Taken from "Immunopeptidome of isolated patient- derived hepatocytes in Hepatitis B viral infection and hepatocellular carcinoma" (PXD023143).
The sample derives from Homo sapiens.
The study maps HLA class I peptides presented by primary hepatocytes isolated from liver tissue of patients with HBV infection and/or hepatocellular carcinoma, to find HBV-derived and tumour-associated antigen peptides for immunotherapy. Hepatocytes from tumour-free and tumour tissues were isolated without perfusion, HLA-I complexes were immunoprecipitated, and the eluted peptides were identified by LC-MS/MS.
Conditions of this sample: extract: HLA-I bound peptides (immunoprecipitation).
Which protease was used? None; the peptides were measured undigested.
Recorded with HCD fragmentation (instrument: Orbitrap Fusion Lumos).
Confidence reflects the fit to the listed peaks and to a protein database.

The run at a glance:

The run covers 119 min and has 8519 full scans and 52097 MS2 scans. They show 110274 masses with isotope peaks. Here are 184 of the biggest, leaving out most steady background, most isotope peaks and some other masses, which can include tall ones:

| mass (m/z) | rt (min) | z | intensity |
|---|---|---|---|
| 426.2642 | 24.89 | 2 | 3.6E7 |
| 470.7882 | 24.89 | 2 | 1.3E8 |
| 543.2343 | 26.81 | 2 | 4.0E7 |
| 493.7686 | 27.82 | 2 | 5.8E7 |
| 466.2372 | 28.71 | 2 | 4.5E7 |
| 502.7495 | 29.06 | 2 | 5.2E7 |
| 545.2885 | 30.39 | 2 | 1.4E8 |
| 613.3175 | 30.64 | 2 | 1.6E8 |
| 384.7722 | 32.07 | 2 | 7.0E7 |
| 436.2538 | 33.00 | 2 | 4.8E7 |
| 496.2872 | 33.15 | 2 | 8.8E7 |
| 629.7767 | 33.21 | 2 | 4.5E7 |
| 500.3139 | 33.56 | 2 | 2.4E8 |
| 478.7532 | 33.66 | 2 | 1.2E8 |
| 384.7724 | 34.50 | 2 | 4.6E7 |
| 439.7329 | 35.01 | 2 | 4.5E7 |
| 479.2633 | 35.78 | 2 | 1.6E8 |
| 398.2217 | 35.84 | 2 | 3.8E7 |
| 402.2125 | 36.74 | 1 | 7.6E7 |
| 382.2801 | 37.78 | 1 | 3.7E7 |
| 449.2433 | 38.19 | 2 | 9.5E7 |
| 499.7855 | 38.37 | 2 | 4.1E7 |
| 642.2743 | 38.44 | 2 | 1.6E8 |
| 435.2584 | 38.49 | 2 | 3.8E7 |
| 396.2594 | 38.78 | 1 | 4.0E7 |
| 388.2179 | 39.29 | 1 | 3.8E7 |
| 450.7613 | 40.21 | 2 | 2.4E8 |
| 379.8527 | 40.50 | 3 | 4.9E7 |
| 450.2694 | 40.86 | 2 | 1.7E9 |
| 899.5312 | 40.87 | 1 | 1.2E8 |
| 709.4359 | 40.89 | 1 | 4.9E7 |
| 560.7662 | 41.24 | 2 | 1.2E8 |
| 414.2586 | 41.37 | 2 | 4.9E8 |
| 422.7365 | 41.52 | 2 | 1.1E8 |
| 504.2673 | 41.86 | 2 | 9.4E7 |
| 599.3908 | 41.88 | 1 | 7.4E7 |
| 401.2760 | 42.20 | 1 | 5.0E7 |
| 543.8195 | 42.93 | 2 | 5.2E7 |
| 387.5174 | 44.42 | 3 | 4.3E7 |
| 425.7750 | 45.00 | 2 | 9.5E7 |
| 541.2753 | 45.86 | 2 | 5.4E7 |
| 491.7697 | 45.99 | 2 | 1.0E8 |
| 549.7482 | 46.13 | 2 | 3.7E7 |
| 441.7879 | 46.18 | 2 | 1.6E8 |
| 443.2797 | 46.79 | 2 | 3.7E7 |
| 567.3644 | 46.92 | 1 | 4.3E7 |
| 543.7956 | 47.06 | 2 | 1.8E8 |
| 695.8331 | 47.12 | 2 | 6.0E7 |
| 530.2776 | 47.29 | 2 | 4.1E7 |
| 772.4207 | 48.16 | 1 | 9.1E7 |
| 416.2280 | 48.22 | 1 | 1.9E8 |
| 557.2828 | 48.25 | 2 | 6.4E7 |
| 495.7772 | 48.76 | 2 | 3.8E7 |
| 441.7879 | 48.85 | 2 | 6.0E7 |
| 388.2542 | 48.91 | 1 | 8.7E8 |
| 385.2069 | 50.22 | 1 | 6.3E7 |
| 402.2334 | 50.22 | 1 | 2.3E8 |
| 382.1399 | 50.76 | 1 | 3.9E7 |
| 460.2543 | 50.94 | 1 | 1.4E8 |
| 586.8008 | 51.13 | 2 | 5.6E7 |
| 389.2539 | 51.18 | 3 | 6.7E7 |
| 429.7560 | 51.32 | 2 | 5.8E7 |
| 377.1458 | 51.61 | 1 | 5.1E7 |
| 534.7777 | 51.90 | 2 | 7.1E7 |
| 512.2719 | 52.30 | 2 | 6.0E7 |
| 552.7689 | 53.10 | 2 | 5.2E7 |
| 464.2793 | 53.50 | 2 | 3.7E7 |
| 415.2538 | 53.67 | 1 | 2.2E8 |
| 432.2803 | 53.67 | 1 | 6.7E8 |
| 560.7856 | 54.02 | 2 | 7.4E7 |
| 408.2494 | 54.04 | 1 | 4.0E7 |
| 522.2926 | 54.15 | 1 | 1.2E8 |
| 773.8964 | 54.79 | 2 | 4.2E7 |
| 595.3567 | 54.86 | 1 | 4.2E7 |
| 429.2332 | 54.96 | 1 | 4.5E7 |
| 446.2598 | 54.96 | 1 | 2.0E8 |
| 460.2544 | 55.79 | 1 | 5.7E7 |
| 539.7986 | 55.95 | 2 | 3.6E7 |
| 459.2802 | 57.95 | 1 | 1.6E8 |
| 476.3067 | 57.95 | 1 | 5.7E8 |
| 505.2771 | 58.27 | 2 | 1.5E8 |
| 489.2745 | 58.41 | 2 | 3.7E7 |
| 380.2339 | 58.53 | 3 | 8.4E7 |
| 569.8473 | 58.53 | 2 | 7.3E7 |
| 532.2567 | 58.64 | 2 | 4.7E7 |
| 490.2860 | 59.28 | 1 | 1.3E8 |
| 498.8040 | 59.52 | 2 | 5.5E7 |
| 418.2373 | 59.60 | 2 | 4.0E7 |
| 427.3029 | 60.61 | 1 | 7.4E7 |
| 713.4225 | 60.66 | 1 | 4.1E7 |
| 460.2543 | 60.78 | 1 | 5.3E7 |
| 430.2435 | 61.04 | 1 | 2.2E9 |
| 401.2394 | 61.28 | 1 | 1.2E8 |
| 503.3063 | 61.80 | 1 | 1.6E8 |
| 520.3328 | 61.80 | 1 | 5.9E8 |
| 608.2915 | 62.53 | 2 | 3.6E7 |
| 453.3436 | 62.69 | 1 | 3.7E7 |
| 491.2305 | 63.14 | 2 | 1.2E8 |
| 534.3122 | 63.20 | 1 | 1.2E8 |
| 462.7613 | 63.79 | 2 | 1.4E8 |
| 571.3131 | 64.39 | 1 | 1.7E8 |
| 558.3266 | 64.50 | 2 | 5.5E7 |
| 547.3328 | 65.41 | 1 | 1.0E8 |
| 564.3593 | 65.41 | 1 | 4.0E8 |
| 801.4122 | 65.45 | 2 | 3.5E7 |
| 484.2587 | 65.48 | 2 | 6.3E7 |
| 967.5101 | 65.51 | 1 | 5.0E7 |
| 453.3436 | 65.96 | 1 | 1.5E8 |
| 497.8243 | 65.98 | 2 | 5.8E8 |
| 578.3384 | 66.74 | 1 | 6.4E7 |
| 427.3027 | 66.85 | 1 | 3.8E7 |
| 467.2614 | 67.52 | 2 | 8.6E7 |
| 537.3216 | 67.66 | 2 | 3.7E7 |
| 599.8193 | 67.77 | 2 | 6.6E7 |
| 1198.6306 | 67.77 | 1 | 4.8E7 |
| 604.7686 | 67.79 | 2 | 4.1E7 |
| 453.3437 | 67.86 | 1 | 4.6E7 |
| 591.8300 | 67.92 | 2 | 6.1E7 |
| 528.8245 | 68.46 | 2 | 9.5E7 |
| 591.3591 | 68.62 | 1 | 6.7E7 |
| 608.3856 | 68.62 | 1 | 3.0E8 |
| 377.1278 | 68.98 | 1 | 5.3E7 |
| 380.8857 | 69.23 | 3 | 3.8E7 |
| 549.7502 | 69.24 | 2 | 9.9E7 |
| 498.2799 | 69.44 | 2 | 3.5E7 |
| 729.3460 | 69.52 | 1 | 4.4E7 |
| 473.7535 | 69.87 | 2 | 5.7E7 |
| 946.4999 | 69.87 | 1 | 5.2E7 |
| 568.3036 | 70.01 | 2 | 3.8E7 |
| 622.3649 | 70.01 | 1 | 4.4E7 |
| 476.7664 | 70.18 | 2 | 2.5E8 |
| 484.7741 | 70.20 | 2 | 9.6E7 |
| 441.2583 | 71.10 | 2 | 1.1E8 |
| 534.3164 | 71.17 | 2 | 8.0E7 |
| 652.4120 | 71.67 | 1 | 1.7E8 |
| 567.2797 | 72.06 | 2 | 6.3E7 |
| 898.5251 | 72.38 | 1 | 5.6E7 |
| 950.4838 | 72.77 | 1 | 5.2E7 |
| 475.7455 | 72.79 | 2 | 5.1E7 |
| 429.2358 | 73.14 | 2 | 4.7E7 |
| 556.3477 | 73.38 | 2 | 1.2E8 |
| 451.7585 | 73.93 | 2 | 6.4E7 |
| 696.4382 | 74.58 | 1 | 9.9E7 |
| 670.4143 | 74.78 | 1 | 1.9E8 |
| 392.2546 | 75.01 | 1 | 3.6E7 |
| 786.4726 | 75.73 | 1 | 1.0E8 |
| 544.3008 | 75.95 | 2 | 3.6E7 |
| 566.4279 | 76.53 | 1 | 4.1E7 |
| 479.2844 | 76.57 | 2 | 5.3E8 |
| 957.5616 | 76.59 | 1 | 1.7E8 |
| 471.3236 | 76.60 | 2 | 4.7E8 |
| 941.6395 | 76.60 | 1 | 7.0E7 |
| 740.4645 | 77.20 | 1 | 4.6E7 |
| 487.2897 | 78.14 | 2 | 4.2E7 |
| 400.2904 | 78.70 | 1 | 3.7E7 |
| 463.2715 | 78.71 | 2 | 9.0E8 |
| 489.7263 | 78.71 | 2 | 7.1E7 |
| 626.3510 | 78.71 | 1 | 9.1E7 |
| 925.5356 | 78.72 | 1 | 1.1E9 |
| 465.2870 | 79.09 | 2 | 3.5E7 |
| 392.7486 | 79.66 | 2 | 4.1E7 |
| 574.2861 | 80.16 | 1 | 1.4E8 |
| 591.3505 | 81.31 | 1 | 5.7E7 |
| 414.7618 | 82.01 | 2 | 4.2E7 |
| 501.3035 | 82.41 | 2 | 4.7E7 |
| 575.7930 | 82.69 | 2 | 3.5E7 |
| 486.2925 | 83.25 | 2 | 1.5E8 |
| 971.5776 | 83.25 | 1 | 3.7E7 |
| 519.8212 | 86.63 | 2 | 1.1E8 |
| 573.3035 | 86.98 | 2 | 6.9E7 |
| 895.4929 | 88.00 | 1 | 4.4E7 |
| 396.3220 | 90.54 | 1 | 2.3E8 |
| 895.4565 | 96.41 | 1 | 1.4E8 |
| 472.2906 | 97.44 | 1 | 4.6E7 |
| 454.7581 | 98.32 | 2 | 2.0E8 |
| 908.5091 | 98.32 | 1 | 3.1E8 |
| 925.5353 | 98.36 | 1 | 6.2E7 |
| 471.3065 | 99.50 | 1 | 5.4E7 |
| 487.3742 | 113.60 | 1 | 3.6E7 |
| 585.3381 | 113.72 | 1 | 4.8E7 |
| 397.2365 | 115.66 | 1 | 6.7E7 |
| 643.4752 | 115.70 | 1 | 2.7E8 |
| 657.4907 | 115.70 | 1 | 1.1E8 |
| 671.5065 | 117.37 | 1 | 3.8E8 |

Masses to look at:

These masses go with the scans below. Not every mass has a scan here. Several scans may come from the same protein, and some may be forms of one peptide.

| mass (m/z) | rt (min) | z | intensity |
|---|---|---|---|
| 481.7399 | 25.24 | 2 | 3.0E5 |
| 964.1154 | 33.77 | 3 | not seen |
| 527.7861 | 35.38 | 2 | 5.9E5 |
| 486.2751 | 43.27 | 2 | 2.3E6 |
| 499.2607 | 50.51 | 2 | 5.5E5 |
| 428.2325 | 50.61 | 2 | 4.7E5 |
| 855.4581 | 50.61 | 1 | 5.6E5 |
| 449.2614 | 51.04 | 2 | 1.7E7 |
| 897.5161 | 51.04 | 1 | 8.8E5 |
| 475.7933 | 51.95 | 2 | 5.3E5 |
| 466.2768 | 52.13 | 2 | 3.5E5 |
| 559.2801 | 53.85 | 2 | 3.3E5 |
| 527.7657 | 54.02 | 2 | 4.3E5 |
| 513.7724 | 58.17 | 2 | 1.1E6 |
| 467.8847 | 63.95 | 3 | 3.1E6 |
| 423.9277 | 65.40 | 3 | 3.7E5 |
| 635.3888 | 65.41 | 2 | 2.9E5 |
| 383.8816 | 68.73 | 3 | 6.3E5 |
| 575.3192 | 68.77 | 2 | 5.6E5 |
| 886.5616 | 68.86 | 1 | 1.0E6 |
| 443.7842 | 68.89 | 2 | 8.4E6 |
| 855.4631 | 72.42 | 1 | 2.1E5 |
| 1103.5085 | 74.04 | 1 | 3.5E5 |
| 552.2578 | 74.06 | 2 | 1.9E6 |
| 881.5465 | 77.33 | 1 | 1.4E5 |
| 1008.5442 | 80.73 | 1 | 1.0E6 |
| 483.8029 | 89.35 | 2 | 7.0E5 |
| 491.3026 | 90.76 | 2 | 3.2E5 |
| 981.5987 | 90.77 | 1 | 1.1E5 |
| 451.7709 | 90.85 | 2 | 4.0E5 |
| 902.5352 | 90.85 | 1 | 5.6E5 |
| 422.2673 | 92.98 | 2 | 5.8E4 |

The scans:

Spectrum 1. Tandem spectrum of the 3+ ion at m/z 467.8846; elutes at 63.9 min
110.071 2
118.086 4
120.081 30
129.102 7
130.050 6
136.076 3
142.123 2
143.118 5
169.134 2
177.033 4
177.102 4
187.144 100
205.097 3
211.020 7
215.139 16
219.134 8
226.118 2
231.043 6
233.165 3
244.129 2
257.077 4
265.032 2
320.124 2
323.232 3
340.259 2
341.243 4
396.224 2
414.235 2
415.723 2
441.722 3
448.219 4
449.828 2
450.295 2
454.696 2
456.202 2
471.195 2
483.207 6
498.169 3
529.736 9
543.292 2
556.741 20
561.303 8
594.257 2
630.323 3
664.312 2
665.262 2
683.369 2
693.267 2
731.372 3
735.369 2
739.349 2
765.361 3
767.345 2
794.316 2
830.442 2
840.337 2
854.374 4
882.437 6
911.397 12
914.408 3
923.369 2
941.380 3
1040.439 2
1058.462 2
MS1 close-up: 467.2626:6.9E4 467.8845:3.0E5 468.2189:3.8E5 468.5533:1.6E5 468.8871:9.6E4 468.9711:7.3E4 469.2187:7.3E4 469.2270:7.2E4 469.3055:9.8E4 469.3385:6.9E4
Annotated peaks: -
Ranking: not identified

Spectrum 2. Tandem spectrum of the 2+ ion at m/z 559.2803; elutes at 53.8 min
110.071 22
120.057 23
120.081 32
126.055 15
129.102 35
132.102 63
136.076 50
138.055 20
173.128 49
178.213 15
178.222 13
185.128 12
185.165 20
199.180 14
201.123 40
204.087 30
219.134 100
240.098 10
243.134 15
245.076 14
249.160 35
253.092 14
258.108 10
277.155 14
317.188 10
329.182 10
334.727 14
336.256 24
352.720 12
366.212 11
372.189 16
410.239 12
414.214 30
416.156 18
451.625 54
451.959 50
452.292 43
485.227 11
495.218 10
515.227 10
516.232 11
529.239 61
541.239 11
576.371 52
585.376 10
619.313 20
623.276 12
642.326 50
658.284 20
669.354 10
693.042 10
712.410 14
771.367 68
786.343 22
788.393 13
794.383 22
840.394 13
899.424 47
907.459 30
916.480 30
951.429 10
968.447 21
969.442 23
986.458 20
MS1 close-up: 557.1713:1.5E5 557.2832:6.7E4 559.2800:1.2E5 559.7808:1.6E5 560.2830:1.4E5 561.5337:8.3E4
Annotated peaks:
* 132.10 = y1 +I
* 219.13 = y2 +S
* 277.16 = b2 +IY
* 414.21 = b3 +H
* 529.24 = b4 +D
* 642.33 = b5 +L
* 771.37 = b6 +E
* 899.42 = b7 +Q
* 986.46 = b8 +S
* 201.12 = y2-H2O
* 329.18 = y3-H2O
* 968.45 = b8-H2O
* 969.44 = b8-NH3
* 249.16 = a2
* 240.10 = int EQ-H2O
* 243.13 = int LE
* 253.09 = int HD
* 258.11 = int EQ
* 416.16 = int YHD
* 495.22 = int HDLE
* 110.07 = immonium H
* 136.08 = immonium Y
Ranking: {"IYHDLEQSI": "confident"}
Source protein: Protein kinase C and casein kinase substrate in neurons protein 2 (PACSIN2, Q9UNF0)

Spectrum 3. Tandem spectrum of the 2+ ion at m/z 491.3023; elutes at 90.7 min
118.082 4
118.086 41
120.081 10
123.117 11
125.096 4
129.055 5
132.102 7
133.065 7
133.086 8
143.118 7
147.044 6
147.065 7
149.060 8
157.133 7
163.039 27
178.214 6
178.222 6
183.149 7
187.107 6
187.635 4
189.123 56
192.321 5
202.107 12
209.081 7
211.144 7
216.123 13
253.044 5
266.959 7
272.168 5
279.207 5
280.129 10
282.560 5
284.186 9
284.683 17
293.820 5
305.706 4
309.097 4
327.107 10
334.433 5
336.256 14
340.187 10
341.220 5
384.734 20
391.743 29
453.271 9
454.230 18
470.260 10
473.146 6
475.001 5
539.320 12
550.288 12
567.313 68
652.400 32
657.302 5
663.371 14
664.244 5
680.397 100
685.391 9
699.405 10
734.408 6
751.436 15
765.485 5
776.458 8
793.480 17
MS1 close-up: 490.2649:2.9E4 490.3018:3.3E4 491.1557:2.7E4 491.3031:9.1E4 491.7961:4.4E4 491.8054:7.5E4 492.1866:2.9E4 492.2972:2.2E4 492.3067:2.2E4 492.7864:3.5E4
Annotated peaks:
* 118.09 = y1 +V
* 189.12 = y2 +A
* 211.14 = b2 +IP
* 453.27 = b4 +IE
* 567.31 = b5 +N
* 680.40 = b6 +I
* 793.48 = b7 +L
* 550.29 = b5-NH3
* 663.37 = b6-NH3
* 776.46 = b7-NH3
* 183.15 = a2
* 539.32 = a5
* 652.40 = a6
* 765.49 = a7
* 340.19 = int PIE
* 341.22 = int NIL
* 454.23 = int PIEN
* 470.26 = int IENI
Ranking: {"IPIENILAV": "fairly confident"}
Source protein: Ras GTPase-activating protein 3 (RASA3, Q14644)

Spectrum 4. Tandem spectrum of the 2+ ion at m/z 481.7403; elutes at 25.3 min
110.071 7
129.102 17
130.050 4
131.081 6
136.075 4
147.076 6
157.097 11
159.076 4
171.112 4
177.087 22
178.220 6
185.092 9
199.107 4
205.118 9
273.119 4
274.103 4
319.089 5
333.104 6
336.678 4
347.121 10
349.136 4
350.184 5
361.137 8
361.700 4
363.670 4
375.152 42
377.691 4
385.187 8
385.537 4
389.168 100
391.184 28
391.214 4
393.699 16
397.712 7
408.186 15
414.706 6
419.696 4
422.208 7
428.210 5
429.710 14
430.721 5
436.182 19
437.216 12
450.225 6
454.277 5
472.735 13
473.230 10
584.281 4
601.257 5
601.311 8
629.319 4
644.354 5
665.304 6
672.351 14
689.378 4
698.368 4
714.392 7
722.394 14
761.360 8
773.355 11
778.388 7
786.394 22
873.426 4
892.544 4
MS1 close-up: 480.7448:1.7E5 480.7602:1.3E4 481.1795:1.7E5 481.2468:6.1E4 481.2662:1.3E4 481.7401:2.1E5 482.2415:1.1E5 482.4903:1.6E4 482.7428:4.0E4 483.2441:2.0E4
Annotated peaks:
* 177.09 = y2 +SA
* 665.30 = y6
* 778.39 = y7 +L
* 185.09 = b2 +SP
* 454.28 = b4 +LR
* 601.31 = b5 +M(ox)
* 672.35 = b6 +A
* 336.68 = b6^2+
* 786.39 = b7 +N
* 393.70 = b7^2+
* 873.43 = b8 +S
* 437.22 = b8^2+
* 159.08 = y2-H2O
* 273.12 = y3-H2O
* 274.10 = y3-NH3
* 714.39 = y7-CH4SO
* 761.36 = y7-NH3
* 429.71 = y8-NH3^2+
* 584.28 = b5-NH3
* 722.39 = b7-CH4SO
* 385.19 = b7-NH3^2+
* 428.21 = b8-H2O^2+
* 157.10 = a2
* 644.35 = a6
* 472.74 = parent-H2O^2+
* 473.23 = parent-NH3^2+
Ranking: {"SPLRM(ox)ANSA": "confident"}
Source protein: Transmembrane glycoprotein NMB (GPNMB, Q14956)

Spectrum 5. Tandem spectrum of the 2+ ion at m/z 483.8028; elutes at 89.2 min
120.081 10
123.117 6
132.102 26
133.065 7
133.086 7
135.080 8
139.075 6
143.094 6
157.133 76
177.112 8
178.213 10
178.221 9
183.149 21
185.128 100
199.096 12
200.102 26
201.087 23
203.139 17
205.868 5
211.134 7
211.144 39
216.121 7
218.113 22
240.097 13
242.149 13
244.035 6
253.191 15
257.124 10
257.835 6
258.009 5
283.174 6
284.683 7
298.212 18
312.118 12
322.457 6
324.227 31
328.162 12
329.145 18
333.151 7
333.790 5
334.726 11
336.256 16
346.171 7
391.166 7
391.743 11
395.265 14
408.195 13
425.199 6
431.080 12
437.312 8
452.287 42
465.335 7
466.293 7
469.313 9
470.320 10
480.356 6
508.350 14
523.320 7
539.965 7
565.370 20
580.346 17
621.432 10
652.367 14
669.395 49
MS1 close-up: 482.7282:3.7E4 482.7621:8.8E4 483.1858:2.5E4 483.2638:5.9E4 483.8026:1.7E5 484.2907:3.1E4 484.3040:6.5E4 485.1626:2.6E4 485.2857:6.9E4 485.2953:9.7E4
Annotated peaks:
* 218.11 = y2 +QA
* 346.17 = y3 +Q
* 669.40 = y6 +PLL
* 185.13 = b2 +AL
* 298.21 = b3 +L
* 395.27 = b4 +P
* 508.35 = b5 +L
* 621.43 = b6 +L
* 200.10 = y2-H2O
* 201.09 = y2-NH3
* 328.16 = y3-H2O
* 329.15 = y3-NH3
* 652.37 = y6-NH3
* 157.13 = a2
* 480.36 = a5
* 324.23 = int LLP
* 437.31 = int LLPL
* 452.29 = int PLLQ
* 580.35 = int PLLQQ
Ranking: {"ALLPLLQQA": "confident"}
Source protein: Retinol dehydrogenase 5 (RDH5, Q92781)

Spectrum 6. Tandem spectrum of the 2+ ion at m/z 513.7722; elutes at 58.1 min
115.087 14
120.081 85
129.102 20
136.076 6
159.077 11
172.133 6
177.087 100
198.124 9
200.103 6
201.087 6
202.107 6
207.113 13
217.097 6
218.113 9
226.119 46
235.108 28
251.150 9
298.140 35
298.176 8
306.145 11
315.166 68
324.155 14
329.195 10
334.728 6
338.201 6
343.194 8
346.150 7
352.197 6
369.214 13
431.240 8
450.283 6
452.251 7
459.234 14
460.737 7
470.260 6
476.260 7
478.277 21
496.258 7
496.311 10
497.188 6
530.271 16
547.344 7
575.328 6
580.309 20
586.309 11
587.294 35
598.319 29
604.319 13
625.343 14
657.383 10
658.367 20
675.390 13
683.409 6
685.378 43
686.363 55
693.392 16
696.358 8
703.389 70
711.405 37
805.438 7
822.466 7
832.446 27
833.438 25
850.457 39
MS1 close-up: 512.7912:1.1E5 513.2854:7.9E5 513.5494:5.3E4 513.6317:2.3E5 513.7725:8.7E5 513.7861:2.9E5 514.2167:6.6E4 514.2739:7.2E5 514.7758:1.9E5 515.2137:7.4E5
Annotated peaks:
* 177.09 = y2 +SA
* 324.16 = y3 +F
* 226.12 = b2 +QP
* 476.26 = b4 +HI
* 604.32 = b6 +AG
* 703.39 = b7 +V
* 352.20 = b7^2+
* 850.46 = b8 +F
* 159.08 = y2-H2O
* 306.15 = y3-H2O
* 346.15 = b3-NH3
* 459.23 = b4-NH3
* 530.27 = b5-NH3
* 586.31 = b6-H2O
* 587.29 = b6-NH3
* 685.38 = b7-H2O
* 686.36 = b7-NH3
* 343.19 = b7-H2O^2+
* 832.45 = b8-H2O
* 833.44 = b8-NH3
* 460.74 = b9-NH3^2+
* 198.12 = a2
* 675.39 = a7
* 822.47 = a8
* 207.11 = int FS-CO
* 217.10 = int FS-H2O
* 235.11 = int FS
* 251.15 = int HI
* 575.33 = int PHIAGV
* 120.08 = immonium F
Ranking: {"QPHIAGVFSA": "confident"}
Source protein: Pumilio homolog 2 (PUM2, Q8TB72)

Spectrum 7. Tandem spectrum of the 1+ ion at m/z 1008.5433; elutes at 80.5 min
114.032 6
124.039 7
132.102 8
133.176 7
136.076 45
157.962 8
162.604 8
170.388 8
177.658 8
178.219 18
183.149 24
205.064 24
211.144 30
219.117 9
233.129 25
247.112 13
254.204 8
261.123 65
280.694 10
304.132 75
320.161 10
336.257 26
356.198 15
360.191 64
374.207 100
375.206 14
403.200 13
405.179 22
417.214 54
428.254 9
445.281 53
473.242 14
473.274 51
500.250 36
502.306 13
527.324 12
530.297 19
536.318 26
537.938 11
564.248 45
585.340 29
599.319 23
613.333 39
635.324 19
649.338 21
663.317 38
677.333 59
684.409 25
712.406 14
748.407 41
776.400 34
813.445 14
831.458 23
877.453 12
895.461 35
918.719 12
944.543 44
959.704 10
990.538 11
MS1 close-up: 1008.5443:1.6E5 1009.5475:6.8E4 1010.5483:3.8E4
Annotated peaks:
* 132.10 = y1 +I
* 895.46 = y8
* 211.14 = b2 +LP
* 374.21 = b3 +Y
* 473.27 = b4 +V
* 530.30 = b5 +G
* 677.33 = b6 +M(ox)
* 776.40 = b7 +V
* 877.45 = b8 +T
* 831.46 = y8-CH4SO
* 613.33 = b6-CH4SO
* 712.41 = b7-CH4SO
* 183.15 = a2
* 445.28 = a4
* 502.31 = a5
* 649.34 = a6
* 748.41 = a7
* 944.54 = parent-CH4SO
* 990.54 = parent-H2O
* 304.13 = int VGM(ox)
* 320.16 = int YVG
* 360.19 = int PYV
* 403.20 = int VGM(ox)V
* 405.18 = int GM(ox)VT
* 417.21 = int PYVG
* 564.25 = int PYVGM(ox)
* 663.32 = int PYVGM(ox)V
* 136.08 = immonium Y
Ranking: {"LPYVGM(ox)VTI": "confident"}
Source protein: Signal peptidase complex catalytic subunit SEC11C (SEC11C, Q9BY50)

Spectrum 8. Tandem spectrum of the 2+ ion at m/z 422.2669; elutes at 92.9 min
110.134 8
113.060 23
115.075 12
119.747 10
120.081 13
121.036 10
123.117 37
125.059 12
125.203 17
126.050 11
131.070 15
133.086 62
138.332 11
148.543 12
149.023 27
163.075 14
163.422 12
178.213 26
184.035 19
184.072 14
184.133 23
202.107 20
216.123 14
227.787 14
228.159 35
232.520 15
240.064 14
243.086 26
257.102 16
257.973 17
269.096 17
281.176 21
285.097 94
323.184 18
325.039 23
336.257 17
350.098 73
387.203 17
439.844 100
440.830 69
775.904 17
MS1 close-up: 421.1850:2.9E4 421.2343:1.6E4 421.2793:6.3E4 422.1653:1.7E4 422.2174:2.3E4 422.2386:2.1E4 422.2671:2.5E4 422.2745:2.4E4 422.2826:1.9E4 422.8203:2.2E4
Annotated peaks: -
Ranking: not identified

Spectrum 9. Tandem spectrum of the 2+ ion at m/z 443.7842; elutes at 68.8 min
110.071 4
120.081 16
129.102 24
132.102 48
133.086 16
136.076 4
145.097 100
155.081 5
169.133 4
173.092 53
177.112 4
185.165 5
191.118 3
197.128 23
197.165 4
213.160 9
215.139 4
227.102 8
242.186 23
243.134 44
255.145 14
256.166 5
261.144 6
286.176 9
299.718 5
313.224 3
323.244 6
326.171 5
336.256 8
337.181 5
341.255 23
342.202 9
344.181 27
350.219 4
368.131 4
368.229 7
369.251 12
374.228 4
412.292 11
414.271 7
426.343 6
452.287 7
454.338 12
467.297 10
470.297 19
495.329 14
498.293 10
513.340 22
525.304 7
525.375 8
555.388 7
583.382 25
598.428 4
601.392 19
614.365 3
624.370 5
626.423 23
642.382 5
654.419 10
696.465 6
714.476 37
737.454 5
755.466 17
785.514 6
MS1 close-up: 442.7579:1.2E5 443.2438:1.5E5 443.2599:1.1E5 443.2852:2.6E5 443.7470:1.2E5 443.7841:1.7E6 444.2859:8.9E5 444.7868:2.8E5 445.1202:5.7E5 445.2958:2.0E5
Annotated peaks:
* 132.10 = y1 +I
* 261.14 = y2 +E
* 374.23 = y3 +L
* 601.39 = y5 +KV
* 714.48 = y6 +L
* 785.51 = y7 +A
* 173.09 = b2 +TA
* 286.18 = b3 +L
* 414.27 = b4 +K
* 513.34 = b5 +V
* 626.42 = b6 +L
* 755.47 = b7 +E
* 243.13 = y2-H2O
* 583.38 = y5-H2O
* 696.47 = y6-H2O
* 155.08 = b2-H2O
* 495.33 = b5-H2O
* 737.45 = b7-H2O
* 145.10 = a2
* 598.43 = a6
* 185.17 = int VL-CO
* 213.16 = int VL
* 242.19 = int LK
* 313.22 = int ALK
* 341.26 = int LKV
* 342.20 = int VLE
* 412.29 = int ALKV
* 454.34 = int LKVL
* 470.30 = int KVLE
Ranking: {"TALKVLEI": "confident"}
Source protein: Probable E3 ubiquitin-protein ligase HERC4 (HERC4, Q5GLZ8)

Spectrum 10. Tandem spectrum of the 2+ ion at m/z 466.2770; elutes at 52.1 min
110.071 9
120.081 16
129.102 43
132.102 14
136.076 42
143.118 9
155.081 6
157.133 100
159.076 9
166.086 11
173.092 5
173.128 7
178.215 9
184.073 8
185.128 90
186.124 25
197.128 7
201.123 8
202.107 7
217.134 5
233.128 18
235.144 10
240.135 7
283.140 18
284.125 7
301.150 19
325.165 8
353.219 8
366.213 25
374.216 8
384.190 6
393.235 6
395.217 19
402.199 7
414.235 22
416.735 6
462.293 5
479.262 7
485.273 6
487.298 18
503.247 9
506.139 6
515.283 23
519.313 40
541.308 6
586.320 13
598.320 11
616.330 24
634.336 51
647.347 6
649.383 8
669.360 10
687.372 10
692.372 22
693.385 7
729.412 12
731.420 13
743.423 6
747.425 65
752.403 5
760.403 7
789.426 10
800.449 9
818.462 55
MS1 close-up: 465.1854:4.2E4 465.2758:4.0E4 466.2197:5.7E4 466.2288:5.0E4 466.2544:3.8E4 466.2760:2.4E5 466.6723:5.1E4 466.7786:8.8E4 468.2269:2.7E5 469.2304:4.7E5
Annotated peaks:
* 132.10 = y1 +I
* 462.29 = y4 +KTT
* 519.31 = y5 +G
* 634.34 = y6 +D
* 747.43 = y7 +L
* 374.22 = y7^2+
* 818.46 = y8 +A
* 185.13 = b2 +IA
* 800.45 = b8
* 616.33 = y6-H2O
* 729.41 = y7-H2O
* 157.13 = a2
* 186.12 = int GK
* 301.15 = int DGK
* 402.20 = int DGKT
* 414.24 = int LDGK
Ranking: {"IALDGKTTI": "confident"}
Source protein: Transcription factor TFIIIB component B'' homolog (BDP1, A6H8Y1)

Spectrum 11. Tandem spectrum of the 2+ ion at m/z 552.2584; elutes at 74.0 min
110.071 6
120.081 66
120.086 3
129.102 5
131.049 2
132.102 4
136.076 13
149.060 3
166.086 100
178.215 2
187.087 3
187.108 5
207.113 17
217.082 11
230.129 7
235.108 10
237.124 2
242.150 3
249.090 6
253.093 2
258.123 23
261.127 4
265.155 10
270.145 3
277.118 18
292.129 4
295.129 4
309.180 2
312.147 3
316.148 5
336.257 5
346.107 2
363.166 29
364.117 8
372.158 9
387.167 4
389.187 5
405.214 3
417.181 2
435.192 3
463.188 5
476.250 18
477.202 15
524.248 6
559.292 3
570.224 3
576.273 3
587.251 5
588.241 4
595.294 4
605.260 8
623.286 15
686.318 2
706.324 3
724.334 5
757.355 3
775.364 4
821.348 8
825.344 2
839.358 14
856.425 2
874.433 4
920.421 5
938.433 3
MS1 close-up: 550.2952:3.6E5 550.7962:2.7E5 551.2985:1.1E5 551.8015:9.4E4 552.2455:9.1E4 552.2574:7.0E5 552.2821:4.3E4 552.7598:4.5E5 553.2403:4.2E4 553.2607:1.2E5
Annotated peaks:
* 166.09 = y1 +F
* 265.16 = y2 +V
* 235.11 = b2 +AY
* 363.17 = b3 +Q
* 476.25 = b4 +L
* 623.29 = b5 +M(ox)
* 724.33 = b6 +T
* 839.36 = b7 +D
* 938.43 = b8 +V
* 706.32 = b6-H2O
* 775.36 = b7-CH4SO
* 821.35 = b7-H2O
* 874.43 = b8-CH4SO
* 920.42 = b8-H2O
* 207.11 = a2
* 595.29 = a5
* 217.08 = int TD
* 242.15 = int QL
* 249.09 = int M(ox)T
* 261.13 = int LM(ox)
* 292.13 = int YQ
* 316.15 = int TDV
* 346.11 = int M(ox)TD-H2O
* 364.12 = int M(ox)TD
* 389.19 = int QLM(ox)
* 405.21 = int YQL
* 463.19 = int M(ox)TDV
* 477.20 = int LM(ox)TD
* 120.08 = immonium F
* 136.08 = immonium Y
Ranking: {"AYQLM(ox)TDVF": "confident"}
Source protein: Pumilio homolog 2 (PUM2, Q8TB72)

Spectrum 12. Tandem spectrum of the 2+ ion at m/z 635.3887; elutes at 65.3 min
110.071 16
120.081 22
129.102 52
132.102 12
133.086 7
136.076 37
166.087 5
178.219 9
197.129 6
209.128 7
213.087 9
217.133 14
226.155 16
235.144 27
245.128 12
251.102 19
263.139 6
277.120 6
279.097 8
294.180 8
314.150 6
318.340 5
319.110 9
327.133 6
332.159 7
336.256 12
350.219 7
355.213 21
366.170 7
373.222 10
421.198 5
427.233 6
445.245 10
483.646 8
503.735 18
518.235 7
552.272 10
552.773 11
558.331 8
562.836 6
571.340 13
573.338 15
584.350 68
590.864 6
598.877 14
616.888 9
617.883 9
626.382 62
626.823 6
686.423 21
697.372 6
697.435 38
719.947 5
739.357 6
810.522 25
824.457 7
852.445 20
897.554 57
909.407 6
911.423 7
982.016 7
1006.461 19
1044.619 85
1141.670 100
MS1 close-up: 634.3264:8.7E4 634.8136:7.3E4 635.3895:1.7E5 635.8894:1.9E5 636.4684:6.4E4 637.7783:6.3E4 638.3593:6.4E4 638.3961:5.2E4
Annotated peaks:
* 584.35 = y5
* 697.44 = y6 +L
* 810.52 = y7 +L
* 897.55 = y8 +S
* 1044.62 = y9 +F
* 1141.67 = y10 +P
* 571.34 = y10^2+
* 226.16 = b2 +KP
* 373.22 = b3 +F
* 573.34 = b5 +SL
* 686.42 = b6 +L
* 590.86 = b10^2+
* 209.13 = b2-NH3
* 355.21 = b3-H2O
* 626.38 = parent-H2O^2+
* 217.13 = int PF-CO
* 245.13 = int PF
* 314.15 = int PFS-H2O
* 332.16 = int PFS
* 445.25 = int PFSL
* 558.33 = int PFSLL
* 120.08 = immonium F
Ranking: {"KPFSLLPLRQA": "confident"}
Source protein: Antiviral innate immune response effector IFIT1 (IFIT1, P09914)

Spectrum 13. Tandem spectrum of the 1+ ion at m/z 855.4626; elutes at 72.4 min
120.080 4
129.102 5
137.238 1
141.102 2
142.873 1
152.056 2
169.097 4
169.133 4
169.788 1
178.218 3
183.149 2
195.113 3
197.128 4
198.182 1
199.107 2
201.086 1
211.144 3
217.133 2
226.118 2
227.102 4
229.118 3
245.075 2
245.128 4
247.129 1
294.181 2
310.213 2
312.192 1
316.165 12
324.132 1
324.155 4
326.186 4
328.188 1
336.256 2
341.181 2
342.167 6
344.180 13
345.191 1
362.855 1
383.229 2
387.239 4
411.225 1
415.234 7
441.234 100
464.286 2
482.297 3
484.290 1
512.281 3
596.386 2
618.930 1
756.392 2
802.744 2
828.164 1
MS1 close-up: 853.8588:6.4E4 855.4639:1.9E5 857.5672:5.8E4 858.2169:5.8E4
Annotated peaks:
* 247.13 = y2 +EV
* 344.18 = y3 +P
* 441.23 = y4 +P
* 756.39 = y7 +PFA
* 197.13 = b2 +VP
* 415.23 = b4 +FA
* 512.28 = b5 +P
* 229.12 = y2-H2O
* 169.13 = a2
* 387.24 = a4
* 484.29 = a5
* 141.10 = int AP-CO
* 169.10 = int AP
* 195.11 = int PP
* 199.11 = int PE-CO
* 217.13 = int PF-CO
* 227.10 = int PE
* 245.13 = int PF
* 316.17 = int PFA
* 324.16 = int PPE
* 120.08 = immonium F
Ranking: {"VPFAPPEV": "confident"}
Source protein: Uncharacterized protein FLJ45252 (Q6ZSR9)

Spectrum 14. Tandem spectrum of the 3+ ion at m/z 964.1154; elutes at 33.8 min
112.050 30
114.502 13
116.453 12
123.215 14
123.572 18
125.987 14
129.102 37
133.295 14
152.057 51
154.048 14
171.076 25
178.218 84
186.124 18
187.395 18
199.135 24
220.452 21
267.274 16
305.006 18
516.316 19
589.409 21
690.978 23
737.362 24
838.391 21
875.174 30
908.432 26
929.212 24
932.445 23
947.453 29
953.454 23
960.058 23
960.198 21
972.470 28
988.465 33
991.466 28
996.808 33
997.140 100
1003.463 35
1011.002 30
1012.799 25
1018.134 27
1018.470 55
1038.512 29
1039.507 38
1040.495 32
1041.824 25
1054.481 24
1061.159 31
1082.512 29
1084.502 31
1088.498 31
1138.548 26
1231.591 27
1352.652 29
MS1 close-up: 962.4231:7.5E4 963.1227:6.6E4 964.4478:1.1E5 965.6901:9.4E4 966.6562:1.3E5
Annotated peaks: -
Ranking: unassigned

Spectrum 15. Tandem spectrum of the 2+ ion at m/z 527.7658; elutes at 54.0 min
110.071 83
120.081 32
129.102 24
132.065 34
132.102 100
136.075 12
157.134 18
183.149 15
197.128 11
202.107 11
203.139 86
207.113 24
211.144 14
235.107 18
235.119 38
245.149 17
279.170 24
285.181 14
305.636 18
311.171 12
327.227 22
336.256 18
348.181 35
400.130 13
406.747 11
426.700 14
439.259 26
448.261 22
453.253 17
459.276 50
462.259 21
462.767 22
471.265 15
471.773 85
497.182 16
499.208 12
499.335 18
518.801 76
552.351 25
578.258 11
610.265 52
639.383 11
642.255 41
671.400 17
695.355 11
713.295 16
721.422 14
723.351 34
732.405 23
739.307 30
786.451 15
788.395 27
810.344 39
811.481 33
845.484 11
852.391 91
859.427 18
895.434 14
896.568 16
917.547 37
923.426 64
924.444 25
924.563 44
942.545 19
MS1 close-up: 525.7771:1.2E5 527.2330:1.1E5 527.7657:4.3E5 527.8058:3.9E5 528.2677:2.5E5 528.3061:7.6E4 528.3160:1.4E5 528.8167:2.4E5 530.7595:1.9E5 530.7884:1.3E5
Annotated peaks:
* 132.10 = y1 +L
* 203.14 = y2 +A
* 211.14 = b2 +IP
* 610.27 = b5 +HM(ox)D
* 305.64 = b5^2+
* 723.35 = b6 +I
* 852.39 = b7 +E
* 426.70 = b7^2+
* 923.43 = b8 +A
* 788.40 = b7-CH4SO
* 859.43 = b8-CH4SO
* 183.15 = a2
* 695.36 = a6
* 895.43 = a8
* 400.13 = int HM(ox)D
* 497.18 = int PHM(ox)D
* 739.31 = int PHM(ox)DIE
* 110.07 = immonium H
Ranking: {"IPHM(ox)DIEAL": "confident"}
Source protein: Large ribosomal subunit protein uL1 (RPL10A, P62906)

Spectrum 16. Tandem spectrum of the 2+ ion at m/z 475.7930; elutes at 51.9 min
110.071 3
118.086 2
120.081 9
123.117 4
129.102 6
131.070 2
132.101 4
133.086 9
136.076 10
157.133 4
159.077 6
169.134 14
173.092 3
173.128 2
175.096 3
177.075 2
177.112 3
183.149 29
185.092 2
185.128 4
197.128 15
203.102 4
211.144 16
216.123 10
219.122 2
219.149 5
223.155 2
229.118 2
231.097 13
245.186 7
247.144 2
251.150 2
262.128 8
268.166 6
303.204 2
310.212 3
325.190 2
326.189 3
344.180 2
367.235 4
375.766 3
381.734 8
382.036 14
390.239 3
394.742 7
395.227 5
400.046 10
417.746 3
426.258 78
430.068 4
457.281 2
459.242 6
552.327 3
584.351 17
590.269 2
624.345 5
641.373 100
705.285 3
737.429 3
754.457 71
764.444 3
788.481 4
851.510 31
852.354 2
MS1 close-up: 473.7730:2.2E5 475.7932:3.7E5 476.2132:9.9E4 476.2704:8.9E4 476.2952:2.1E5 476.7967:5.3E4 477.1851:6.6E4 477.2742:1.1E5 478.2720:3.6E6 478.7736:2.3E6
Annotated peaks:
* 584.35 = y5
* 641.37 = y6 +G
* 754.46 = y7 +L
* 851.51 = y8 +P
* 426.26 = y8^2+
* 197.13 = b2 +VP
* 310.21 = b3 +L
* 367.24 = b4 +G
* 624.35 = y6-NH3
* 737.43 = y7-NH3
* 417.75 = y8-NH3^2+
* 169.13 = a2
* 183.15 = int PL-CO
* 211.14 = int PL
* 268.17 = int PLG
Ranking: {"VPLGPRLQA": "confident"}
Source protein: Cullin-9 (CUL9, Q8IWT3)

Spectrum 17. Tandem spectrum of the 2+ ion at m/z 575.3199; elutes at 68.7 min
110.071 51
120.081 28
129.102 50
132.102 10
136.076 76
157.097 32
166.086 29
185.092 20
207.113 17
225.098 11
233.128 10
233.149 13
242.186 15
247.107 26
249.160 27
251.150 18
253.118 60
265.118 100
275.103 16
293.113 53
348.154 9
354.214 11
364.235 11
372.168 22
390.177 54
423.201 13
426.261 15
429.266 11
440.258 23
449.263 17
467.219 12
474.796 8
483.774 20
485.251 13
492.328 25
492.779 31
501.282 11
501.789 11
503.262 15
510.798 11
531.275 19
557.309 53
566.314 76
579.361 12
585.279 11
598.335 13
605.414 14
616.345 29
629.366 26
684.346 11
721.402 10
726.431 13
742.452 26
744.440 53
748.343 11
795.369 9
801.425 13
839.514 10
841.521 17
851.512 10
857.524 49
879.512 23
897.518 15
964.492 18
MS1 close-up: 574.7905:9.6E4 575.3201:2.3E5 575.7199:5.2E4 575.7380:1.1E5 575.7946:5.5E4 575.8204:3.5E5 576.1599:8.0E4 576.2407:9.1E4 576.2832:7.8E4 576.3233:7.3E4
Annotated peaks:
* 166.09 = y1 +F
* 253.12 = y2 +S
* 390.18 = y3 +H
* 503.26 = y4 +L
* 616.35 = y5 +L
* 744.44 = y6 +K
* 857.52 = y7 +L
* 429.27 = y7^2+
* 510.80 = y8^2+ +Y
* 293.11 = b2 +EY
* 897.52 = b7
* 449.26 = b7^2+
* 492.78 = b8^2+ +S
* 372.17 = y3-H2O
* 485.25 = y4-H2O
* 598.34 = y5-H2O
* 726.43 = y6-H2O
* 839.51 = y7-H2O
* 501.79 = y8-H2O^2+
* 275.10 = b2-H2O
* 629.37 = b5-H2O
* 742.45 = b6-H2O
* 879.51 = b7-H2O
* 440.26 = b7-H2O^2+
* 483.77 = b8-H2O^2+
* 265.12 = a2
* 566.31 = parent-H2O^2+
* 225.10 = int HS
* 242.19 = int LK
* 251.15 = int LH
* 364.24 = int LLH
* 492.33 = int KLLH
* 110.07 = immonium H
* 120.08 = immonium F
* 136.08 = immonium Y
Ranking: {"EYLKLLHSF": "confident"}
Source protein: Sterol regulatory element-binding protein 2 (SREBF2, Q12772)

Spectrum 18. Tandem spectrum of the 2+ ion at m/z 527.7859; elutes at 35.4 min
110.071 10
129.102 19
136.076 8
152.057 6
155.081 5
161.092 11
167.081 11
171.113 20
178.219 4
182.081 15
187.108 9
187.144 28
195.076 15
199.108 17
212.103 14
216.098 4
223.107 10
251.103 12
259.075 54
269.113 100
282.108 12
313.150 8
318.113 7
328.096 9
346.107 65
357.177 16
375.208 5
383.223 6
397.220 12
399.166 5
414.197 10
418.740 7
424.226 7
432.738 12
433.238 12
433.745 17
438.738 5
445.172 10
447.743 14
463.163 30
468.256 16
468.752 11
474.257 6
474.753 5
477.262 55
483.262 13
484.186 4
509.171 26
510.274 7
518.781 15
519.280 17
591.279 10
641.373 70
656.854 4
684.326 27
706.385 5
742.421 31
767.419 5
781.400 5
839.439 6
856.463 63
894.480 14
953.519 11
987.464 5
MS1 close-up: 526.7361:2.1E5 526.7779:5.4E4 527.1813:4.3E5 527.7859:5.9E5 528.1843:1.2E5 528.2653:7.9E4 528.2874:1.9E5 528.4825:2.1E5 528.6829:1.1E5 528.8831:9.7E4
Annotated peaks:
* 161.09 = y2 +AA
* 641.37 = y6
* 742.42 = y7 +T
* 856.46 = y8 +N
* 953.52 = y9 +P
* 477.26 = y9^2+
* 199.11 = b2 +TP
* 313.15 = b3 +N
* 414.20 = b4 +T
* 781.40 = b7 +PRN
* 894.48 = b8 +L
* 447.74 = b8^2+
* 483.26 = b9^2+ +A
* 839.44 = y8-NH3
* 468.26 = y9-H2O^2+
* 468.75 = y9-NH3^2+
* 438.74 = b8-H2O^2+
* 474.26 = b9-H2O^2+
* 474.75 = b9-NH3^2+
* 171.11 = a2
* 518.78 = parent-H2O^2+
* 519.28 = parent-H2O^2+ isotope
Ranking: {"TPNTPRNLAA": "confident"}
Source protein: Sorting nexin-14 (SNX14, Q9Y5W7)

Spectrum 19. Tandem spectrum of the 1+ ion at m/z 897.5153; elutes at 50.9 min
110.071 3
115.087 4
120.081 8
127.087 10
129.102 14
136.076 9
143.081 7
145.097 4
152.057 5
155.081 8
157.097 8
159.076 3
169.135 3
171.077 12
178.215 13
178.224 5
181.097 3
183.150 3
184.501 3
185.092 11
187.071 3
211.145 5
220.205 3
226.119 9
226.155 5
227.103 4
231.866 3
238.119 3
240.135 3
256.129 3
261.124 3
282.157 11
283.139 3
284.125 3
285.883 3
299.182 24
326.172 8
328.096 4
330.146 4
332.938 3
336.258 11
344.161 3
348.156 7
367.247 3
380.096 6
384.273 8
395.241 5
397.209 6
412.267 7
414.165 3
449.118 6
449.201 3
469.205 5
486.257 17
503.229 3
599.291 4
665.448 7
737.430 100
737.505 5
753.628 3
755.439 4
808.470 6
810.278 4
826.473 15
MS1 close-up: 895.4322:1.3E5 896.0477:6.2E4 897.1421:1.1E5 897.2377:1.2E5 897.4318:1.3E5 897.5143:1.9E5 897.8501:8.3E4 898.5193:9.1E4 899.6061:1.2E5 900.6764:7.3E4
Annotated peaks:
* 486.26 = y5
* 755.44 = y7 +RL
* 826.47 = y8 +A
* 143.08 = b2 +AA
* 299.18 = b3 +R
* 412.27 = b4 +L
* 737.43 = b7 +PLD
* 808.47 = b8 +A
* 395.24 = b4-NH3
* 115.09 = a2
* 384.27 = a4
* 326.17 = int PLD
* 367.25 = int RLP
* 397.21 = int PLDA
Ranking: {"AARLPLDAA": "confident"}
Source protein: Transmembrane glycoprotein NMB (GPNMB, Q14956)

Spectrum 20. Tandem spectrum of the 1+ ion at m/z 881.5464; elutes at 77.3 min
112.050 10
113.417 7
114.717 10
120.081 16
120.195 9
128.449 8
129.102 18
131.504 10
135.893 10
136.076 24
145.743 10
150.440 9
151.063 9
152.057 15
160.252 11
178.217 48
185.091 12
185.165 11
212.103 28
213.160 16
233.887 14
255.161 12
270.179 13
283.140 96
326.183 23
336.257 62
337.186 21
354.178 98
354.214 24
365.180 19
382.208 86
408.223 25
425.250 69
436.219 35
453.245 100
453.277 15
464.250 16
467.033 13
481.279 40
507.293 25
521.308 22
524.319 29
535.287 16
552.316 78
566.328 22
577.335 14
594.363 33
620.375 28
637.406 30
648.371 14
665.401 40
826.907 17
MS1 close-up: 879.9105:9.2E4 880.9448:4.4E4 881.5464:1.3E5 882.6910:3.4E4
Annotated peaks:
* 283.14 = b3 +APN
* 354.18 = b4 +A
* 453.25 = b5 +V
* 552.32 = b6 +V
* 665.40 = b7 +L
* 436.22 = b5-NH3
* 535.29 = b6-NH3
* 648.37 = b7-NH3
* 326.18 = a4
* 425.25 = a5
* 524.32 = a6
* 637.41 = a7
* 270.18 = int AVV
* 382.21 = int PNAV
* 481.28 = int PNAVV
* 594.36 = int PNAVVL
Ranking: {"APNAVVLVV": "fairly confident"}
Source protein: Leucine-rich repeat serine/threonine-protein kinase 1 (LRRK1, Q38SD2)

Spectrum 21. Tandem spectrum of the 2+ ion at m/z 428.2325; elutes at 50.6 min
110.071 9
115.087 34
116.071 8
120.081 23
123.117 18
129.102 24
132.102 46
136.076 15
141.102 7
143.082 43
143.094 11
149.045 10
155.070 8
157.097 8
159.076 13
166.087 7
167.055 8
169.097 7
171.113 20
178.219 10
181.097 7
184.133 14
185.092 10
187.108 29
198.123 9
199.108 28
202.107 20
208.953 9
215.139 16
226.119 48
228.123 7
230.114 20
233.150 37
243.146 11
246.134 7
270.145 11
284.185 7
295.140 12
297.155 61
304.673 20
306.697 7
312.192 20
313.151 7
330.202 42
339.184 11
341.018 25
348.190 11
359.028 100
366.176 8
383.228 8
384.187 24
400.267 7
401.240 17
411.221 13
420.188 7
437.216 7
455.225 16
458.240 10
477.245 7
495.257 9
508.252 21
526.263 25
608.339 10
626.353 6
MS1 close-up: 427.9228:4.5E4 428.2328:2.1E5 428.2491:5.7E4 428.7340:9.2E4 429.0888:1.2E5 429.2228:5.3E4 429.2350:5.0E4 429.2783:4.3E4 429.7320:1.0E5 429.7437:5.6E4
Annotated peaks:
* 132.10 = y1 +L
* 233.15 = y2 +T
* 330.20 = y3 +P
* 401.24 = y4 +A
* 626.35 = y6 +PQ
* 143.08 = b2 +AA
* 230.11 = b3 +S
* 455.23 = b5 +PQ
* 526.26 = b6 +A
* 215.14 = y2-H2O
* 312.19 = y3-H2O
* 383.23 = y4-H2O
* 608.34 = y6-H2O
* 437.22 = b5-H2O
* 508.25 = b6-H2O
* 115.09 = a2
* 270.15 = int APT
* 295.14 = int SPQ-H2O
* 297.16 = int PQA
* 313.15 = int SPQ
* 384.19 = int ASPQ
* 495.26 = int PQAPT
Ranking: {"AASPQAPTL": "fairly confident"}
Source protein: Sterol regulatory element-binding protein 2 (SREBF2, Q12772)

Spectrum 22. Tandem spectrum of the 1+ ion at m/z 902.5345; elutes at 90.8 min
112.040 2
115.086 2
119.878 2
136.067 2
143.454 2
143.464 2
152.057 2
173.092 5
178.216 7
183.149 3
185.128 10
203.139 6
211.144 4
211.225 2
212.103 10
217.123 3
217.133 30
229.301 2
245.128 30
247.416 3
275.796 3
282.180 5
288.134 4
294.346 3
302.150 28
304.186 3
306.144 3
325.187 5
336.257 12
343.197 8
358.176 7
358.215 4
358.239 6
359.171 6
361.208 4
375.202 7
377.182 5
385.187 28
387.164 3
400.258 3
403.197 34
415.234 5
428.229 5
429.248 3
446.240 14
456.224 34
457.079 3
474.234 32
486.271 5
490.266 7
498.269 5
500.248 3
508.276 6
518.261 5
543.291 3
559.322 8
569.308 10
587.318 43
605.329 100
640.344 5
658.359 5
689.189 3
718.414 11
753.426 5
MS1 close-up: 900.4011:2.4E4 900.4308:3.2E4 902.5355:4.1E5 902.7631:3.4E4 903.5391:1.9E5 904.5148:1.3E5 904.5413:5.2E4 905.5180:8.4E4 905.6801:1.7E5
Annotated peaks:
* 203.14 = y2 +AL
* 304.19 = y3 +T
* 361.21 = y4 +G
* 508.28 = y5 +F
* 605.33 = y6 +P
* 718.41 = y7 +I
* 185.13 = b2 +IA
* 343.20 = y4-H2O
* 490.27 = y5-H2O
* 587.32 = y6-H2O
* 753.43 = b8-H2O
* 282.18 = int AIP
* 288.13 = int FGT-H2O
* 302.15 = int PFG
* 306.14 = int FGT
* 358.22 = int IPF
* 377.18 = int FGTA
* 403.20 = int PFGT
* 415.23 = int IPFG
* 429.25 = int AIPF
* 474.23 = int PFGTA
Ranking: {"IAIPFGTAL": "confident"}
Source protein: Probable E3 ubiquitin-protein ligase HERC4 (HERC4, Q5GLZ8)

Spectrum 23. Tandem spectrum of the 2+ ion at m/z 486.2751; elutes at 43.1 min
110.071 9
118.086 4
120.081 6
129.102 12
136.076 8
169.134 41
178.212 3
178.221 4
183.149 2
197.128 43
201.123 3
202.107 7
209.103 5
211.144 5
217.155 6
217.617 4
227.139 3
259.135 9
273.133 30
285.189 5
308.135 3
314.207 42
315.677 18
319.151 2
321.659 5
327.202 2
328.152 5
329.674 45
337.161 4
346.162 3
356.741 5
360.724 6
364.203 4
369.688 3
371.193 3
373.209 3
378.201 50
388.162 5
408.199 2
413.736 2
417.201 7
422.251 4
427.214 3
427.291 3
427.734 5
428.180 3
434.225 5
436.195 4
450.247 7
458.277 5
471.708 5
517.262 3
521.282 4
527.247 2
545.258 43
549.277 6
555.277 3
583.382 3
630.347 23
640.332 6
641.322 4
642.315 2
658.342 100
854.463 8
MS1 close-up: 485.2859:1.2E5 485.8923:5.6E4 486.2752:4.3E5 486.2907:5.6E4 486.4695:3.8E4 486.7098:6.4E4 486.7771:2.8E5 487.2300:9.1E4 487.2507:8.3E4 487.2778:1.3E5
Annotated peaks:
* 118.09 = y1 +V
* 217.16 = y2 +V
* 314.21 = y3 +P
* 427.29 = y4 +I
* 209.10 = b2 +HA
* 346.16 = b3 +H
* 417.20 = b4 +A
* 545.26 = b5 +Q
* 273.13 = b5^2+
* 658.34 = b6 +I
* 329.67 = b6^2+
* 378.20 = b7^2+ +P
* 854.46 = b8 +V
* 427.73 = b8^2+
* 328.15 = b3-H2O
* 527.25 = b5-H2O
* 640.33 = b6-H2O
* 369.69 = b7-NH3^2+
* 517.26 = a5
* 630.35 = a6
* 169.13 = int PV-CO
* 183.15 = int IP-CO
* 197.13 = int PV
* 211.14 = int IP
* 337.16 = int HAQ
* 408.20 = int AHAQ
* 450.25 = int HAQI
* 110.07 = immonium H
Ranking: {"HAHAQIPVV": "confident"}
Source protein: Sentrin-specific protease 6 (SENP6, Q9GZR1)

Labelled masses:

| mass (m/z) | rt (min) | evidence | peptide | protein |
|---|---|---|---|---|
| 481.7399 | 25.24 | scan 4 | SPLRM(ox)ANSA | GPNMB |
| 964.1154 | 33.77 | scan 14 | unassigned | - |
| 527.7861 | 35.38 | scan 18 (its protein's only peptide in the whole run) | TPNTPRNLAA | SNX14 (rests on one peptide) |
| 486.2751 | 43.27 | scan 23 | HAHAQIPVV | SENP6 |
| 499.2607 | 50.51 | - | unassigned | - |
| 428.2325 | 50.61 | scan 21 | AASPQAPTL | SREBF2 |
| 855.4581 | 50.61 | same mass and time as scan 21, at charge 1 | AASPQAPTL | SREBF2 |
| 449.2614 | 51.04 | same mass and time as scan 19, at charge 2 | AARLPLDAA | GPNMB |
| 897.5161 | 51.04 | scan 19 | AARLPLDAA | GPNMB |
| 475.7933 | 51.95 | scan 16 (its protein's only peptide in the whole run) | VPLGPRLQA | CUL9 (rests on one peptide) |
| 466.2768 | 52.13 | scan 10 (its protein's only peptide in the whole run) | IALDGKTTI | BDP1 (rests on one peptide) |
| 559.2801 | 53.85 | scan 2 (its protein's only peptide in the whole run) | IYHDLEQSI | PACSIN2 (rests on one peptide) |
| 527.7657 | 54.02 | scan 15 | IPHM(ox)DIEAL | RPL10A |
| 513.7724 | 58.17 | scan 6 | QPHIAGVFSA | PUM2 |
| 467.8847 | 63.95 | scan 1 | unassigned | - |
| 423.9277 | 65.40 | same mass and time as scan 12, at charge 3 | KPFSLLPLRQA | IFIT1 |
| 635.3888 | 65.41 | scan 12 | KPFSLLPLRQA | IFIT1 |
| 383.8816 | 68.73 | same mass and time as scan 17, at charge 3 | EYLKLLHSF | SREBF2 |
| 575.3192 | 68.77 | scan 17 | EYLKLLHSF | SREBF2 |
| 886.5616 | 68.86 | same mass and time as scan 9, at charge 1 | TALKVLEI | HERC4 |
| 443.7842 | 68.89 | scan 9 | TALKVLEI | HERC4 |
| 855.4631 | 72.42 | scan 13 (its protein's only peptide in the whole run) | VPFAPPEV | Uncharacterized protein FLJ45252 (Q6ZSR9) (rests on one peptide) |
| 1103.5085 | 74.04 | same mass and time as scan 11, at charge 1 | AYQLM(ox)TDVF | PUM2 |
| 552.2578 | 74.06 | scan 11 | AYQLM(ox)TDVF | PUM2 |
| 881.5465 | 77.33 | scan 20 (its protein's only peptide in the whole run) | APNAVVLVV | LRRK1 (rests on one peptide) |
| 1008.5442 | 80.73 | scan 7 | LPYVGM(ox)VTI | SEC11C |
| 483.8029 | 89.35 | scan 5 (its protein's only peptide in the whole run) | ALLPLLQQA | RDH5 (rests on one peptide) |
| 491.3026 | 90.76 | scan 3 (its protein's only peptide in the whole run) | IPIENILAV | RASA3 (rests on one peptide) |
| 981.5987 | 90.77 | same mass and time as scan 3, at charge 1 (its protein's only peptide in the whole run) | IPIENILAV | RASA3 (rests on one peptide) |
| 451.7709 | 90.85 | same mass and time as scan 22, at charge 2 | IAIPFGTAL | HERC4 |
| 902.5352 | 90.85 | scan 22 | IAIPFGTAL | HERC4 |
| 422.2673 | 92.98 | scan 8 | unassigned | - |

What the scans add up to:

- Scans 4 and 19: 2 peptides of Transmembrane glycoprotein NMB (GPNMB, Q14956). These scans cover residues 14-22 and 492-500 of its 572 residues.
- Scans 6 and 11: 2 peptides of Pumilio homolog 2 (PUM2, Q8TB72). These scans cover residues 291-300 and 767-775 of its 1066 residues.
- Scans 9 and 22: 2 peptides of Probable E3 ubiquitin-protein ligase HERC4 (HERC4, Q5GLZ8). These scans cover residues 525-533 and 592-599 of its 1057 residues.
- Scans 17 and 21: 2 peptides of Sterol regulatory element-binding protein 2 (SREBF2, Q12772). These scans cover residues 104-112 and 839-847 of its 1141 residues.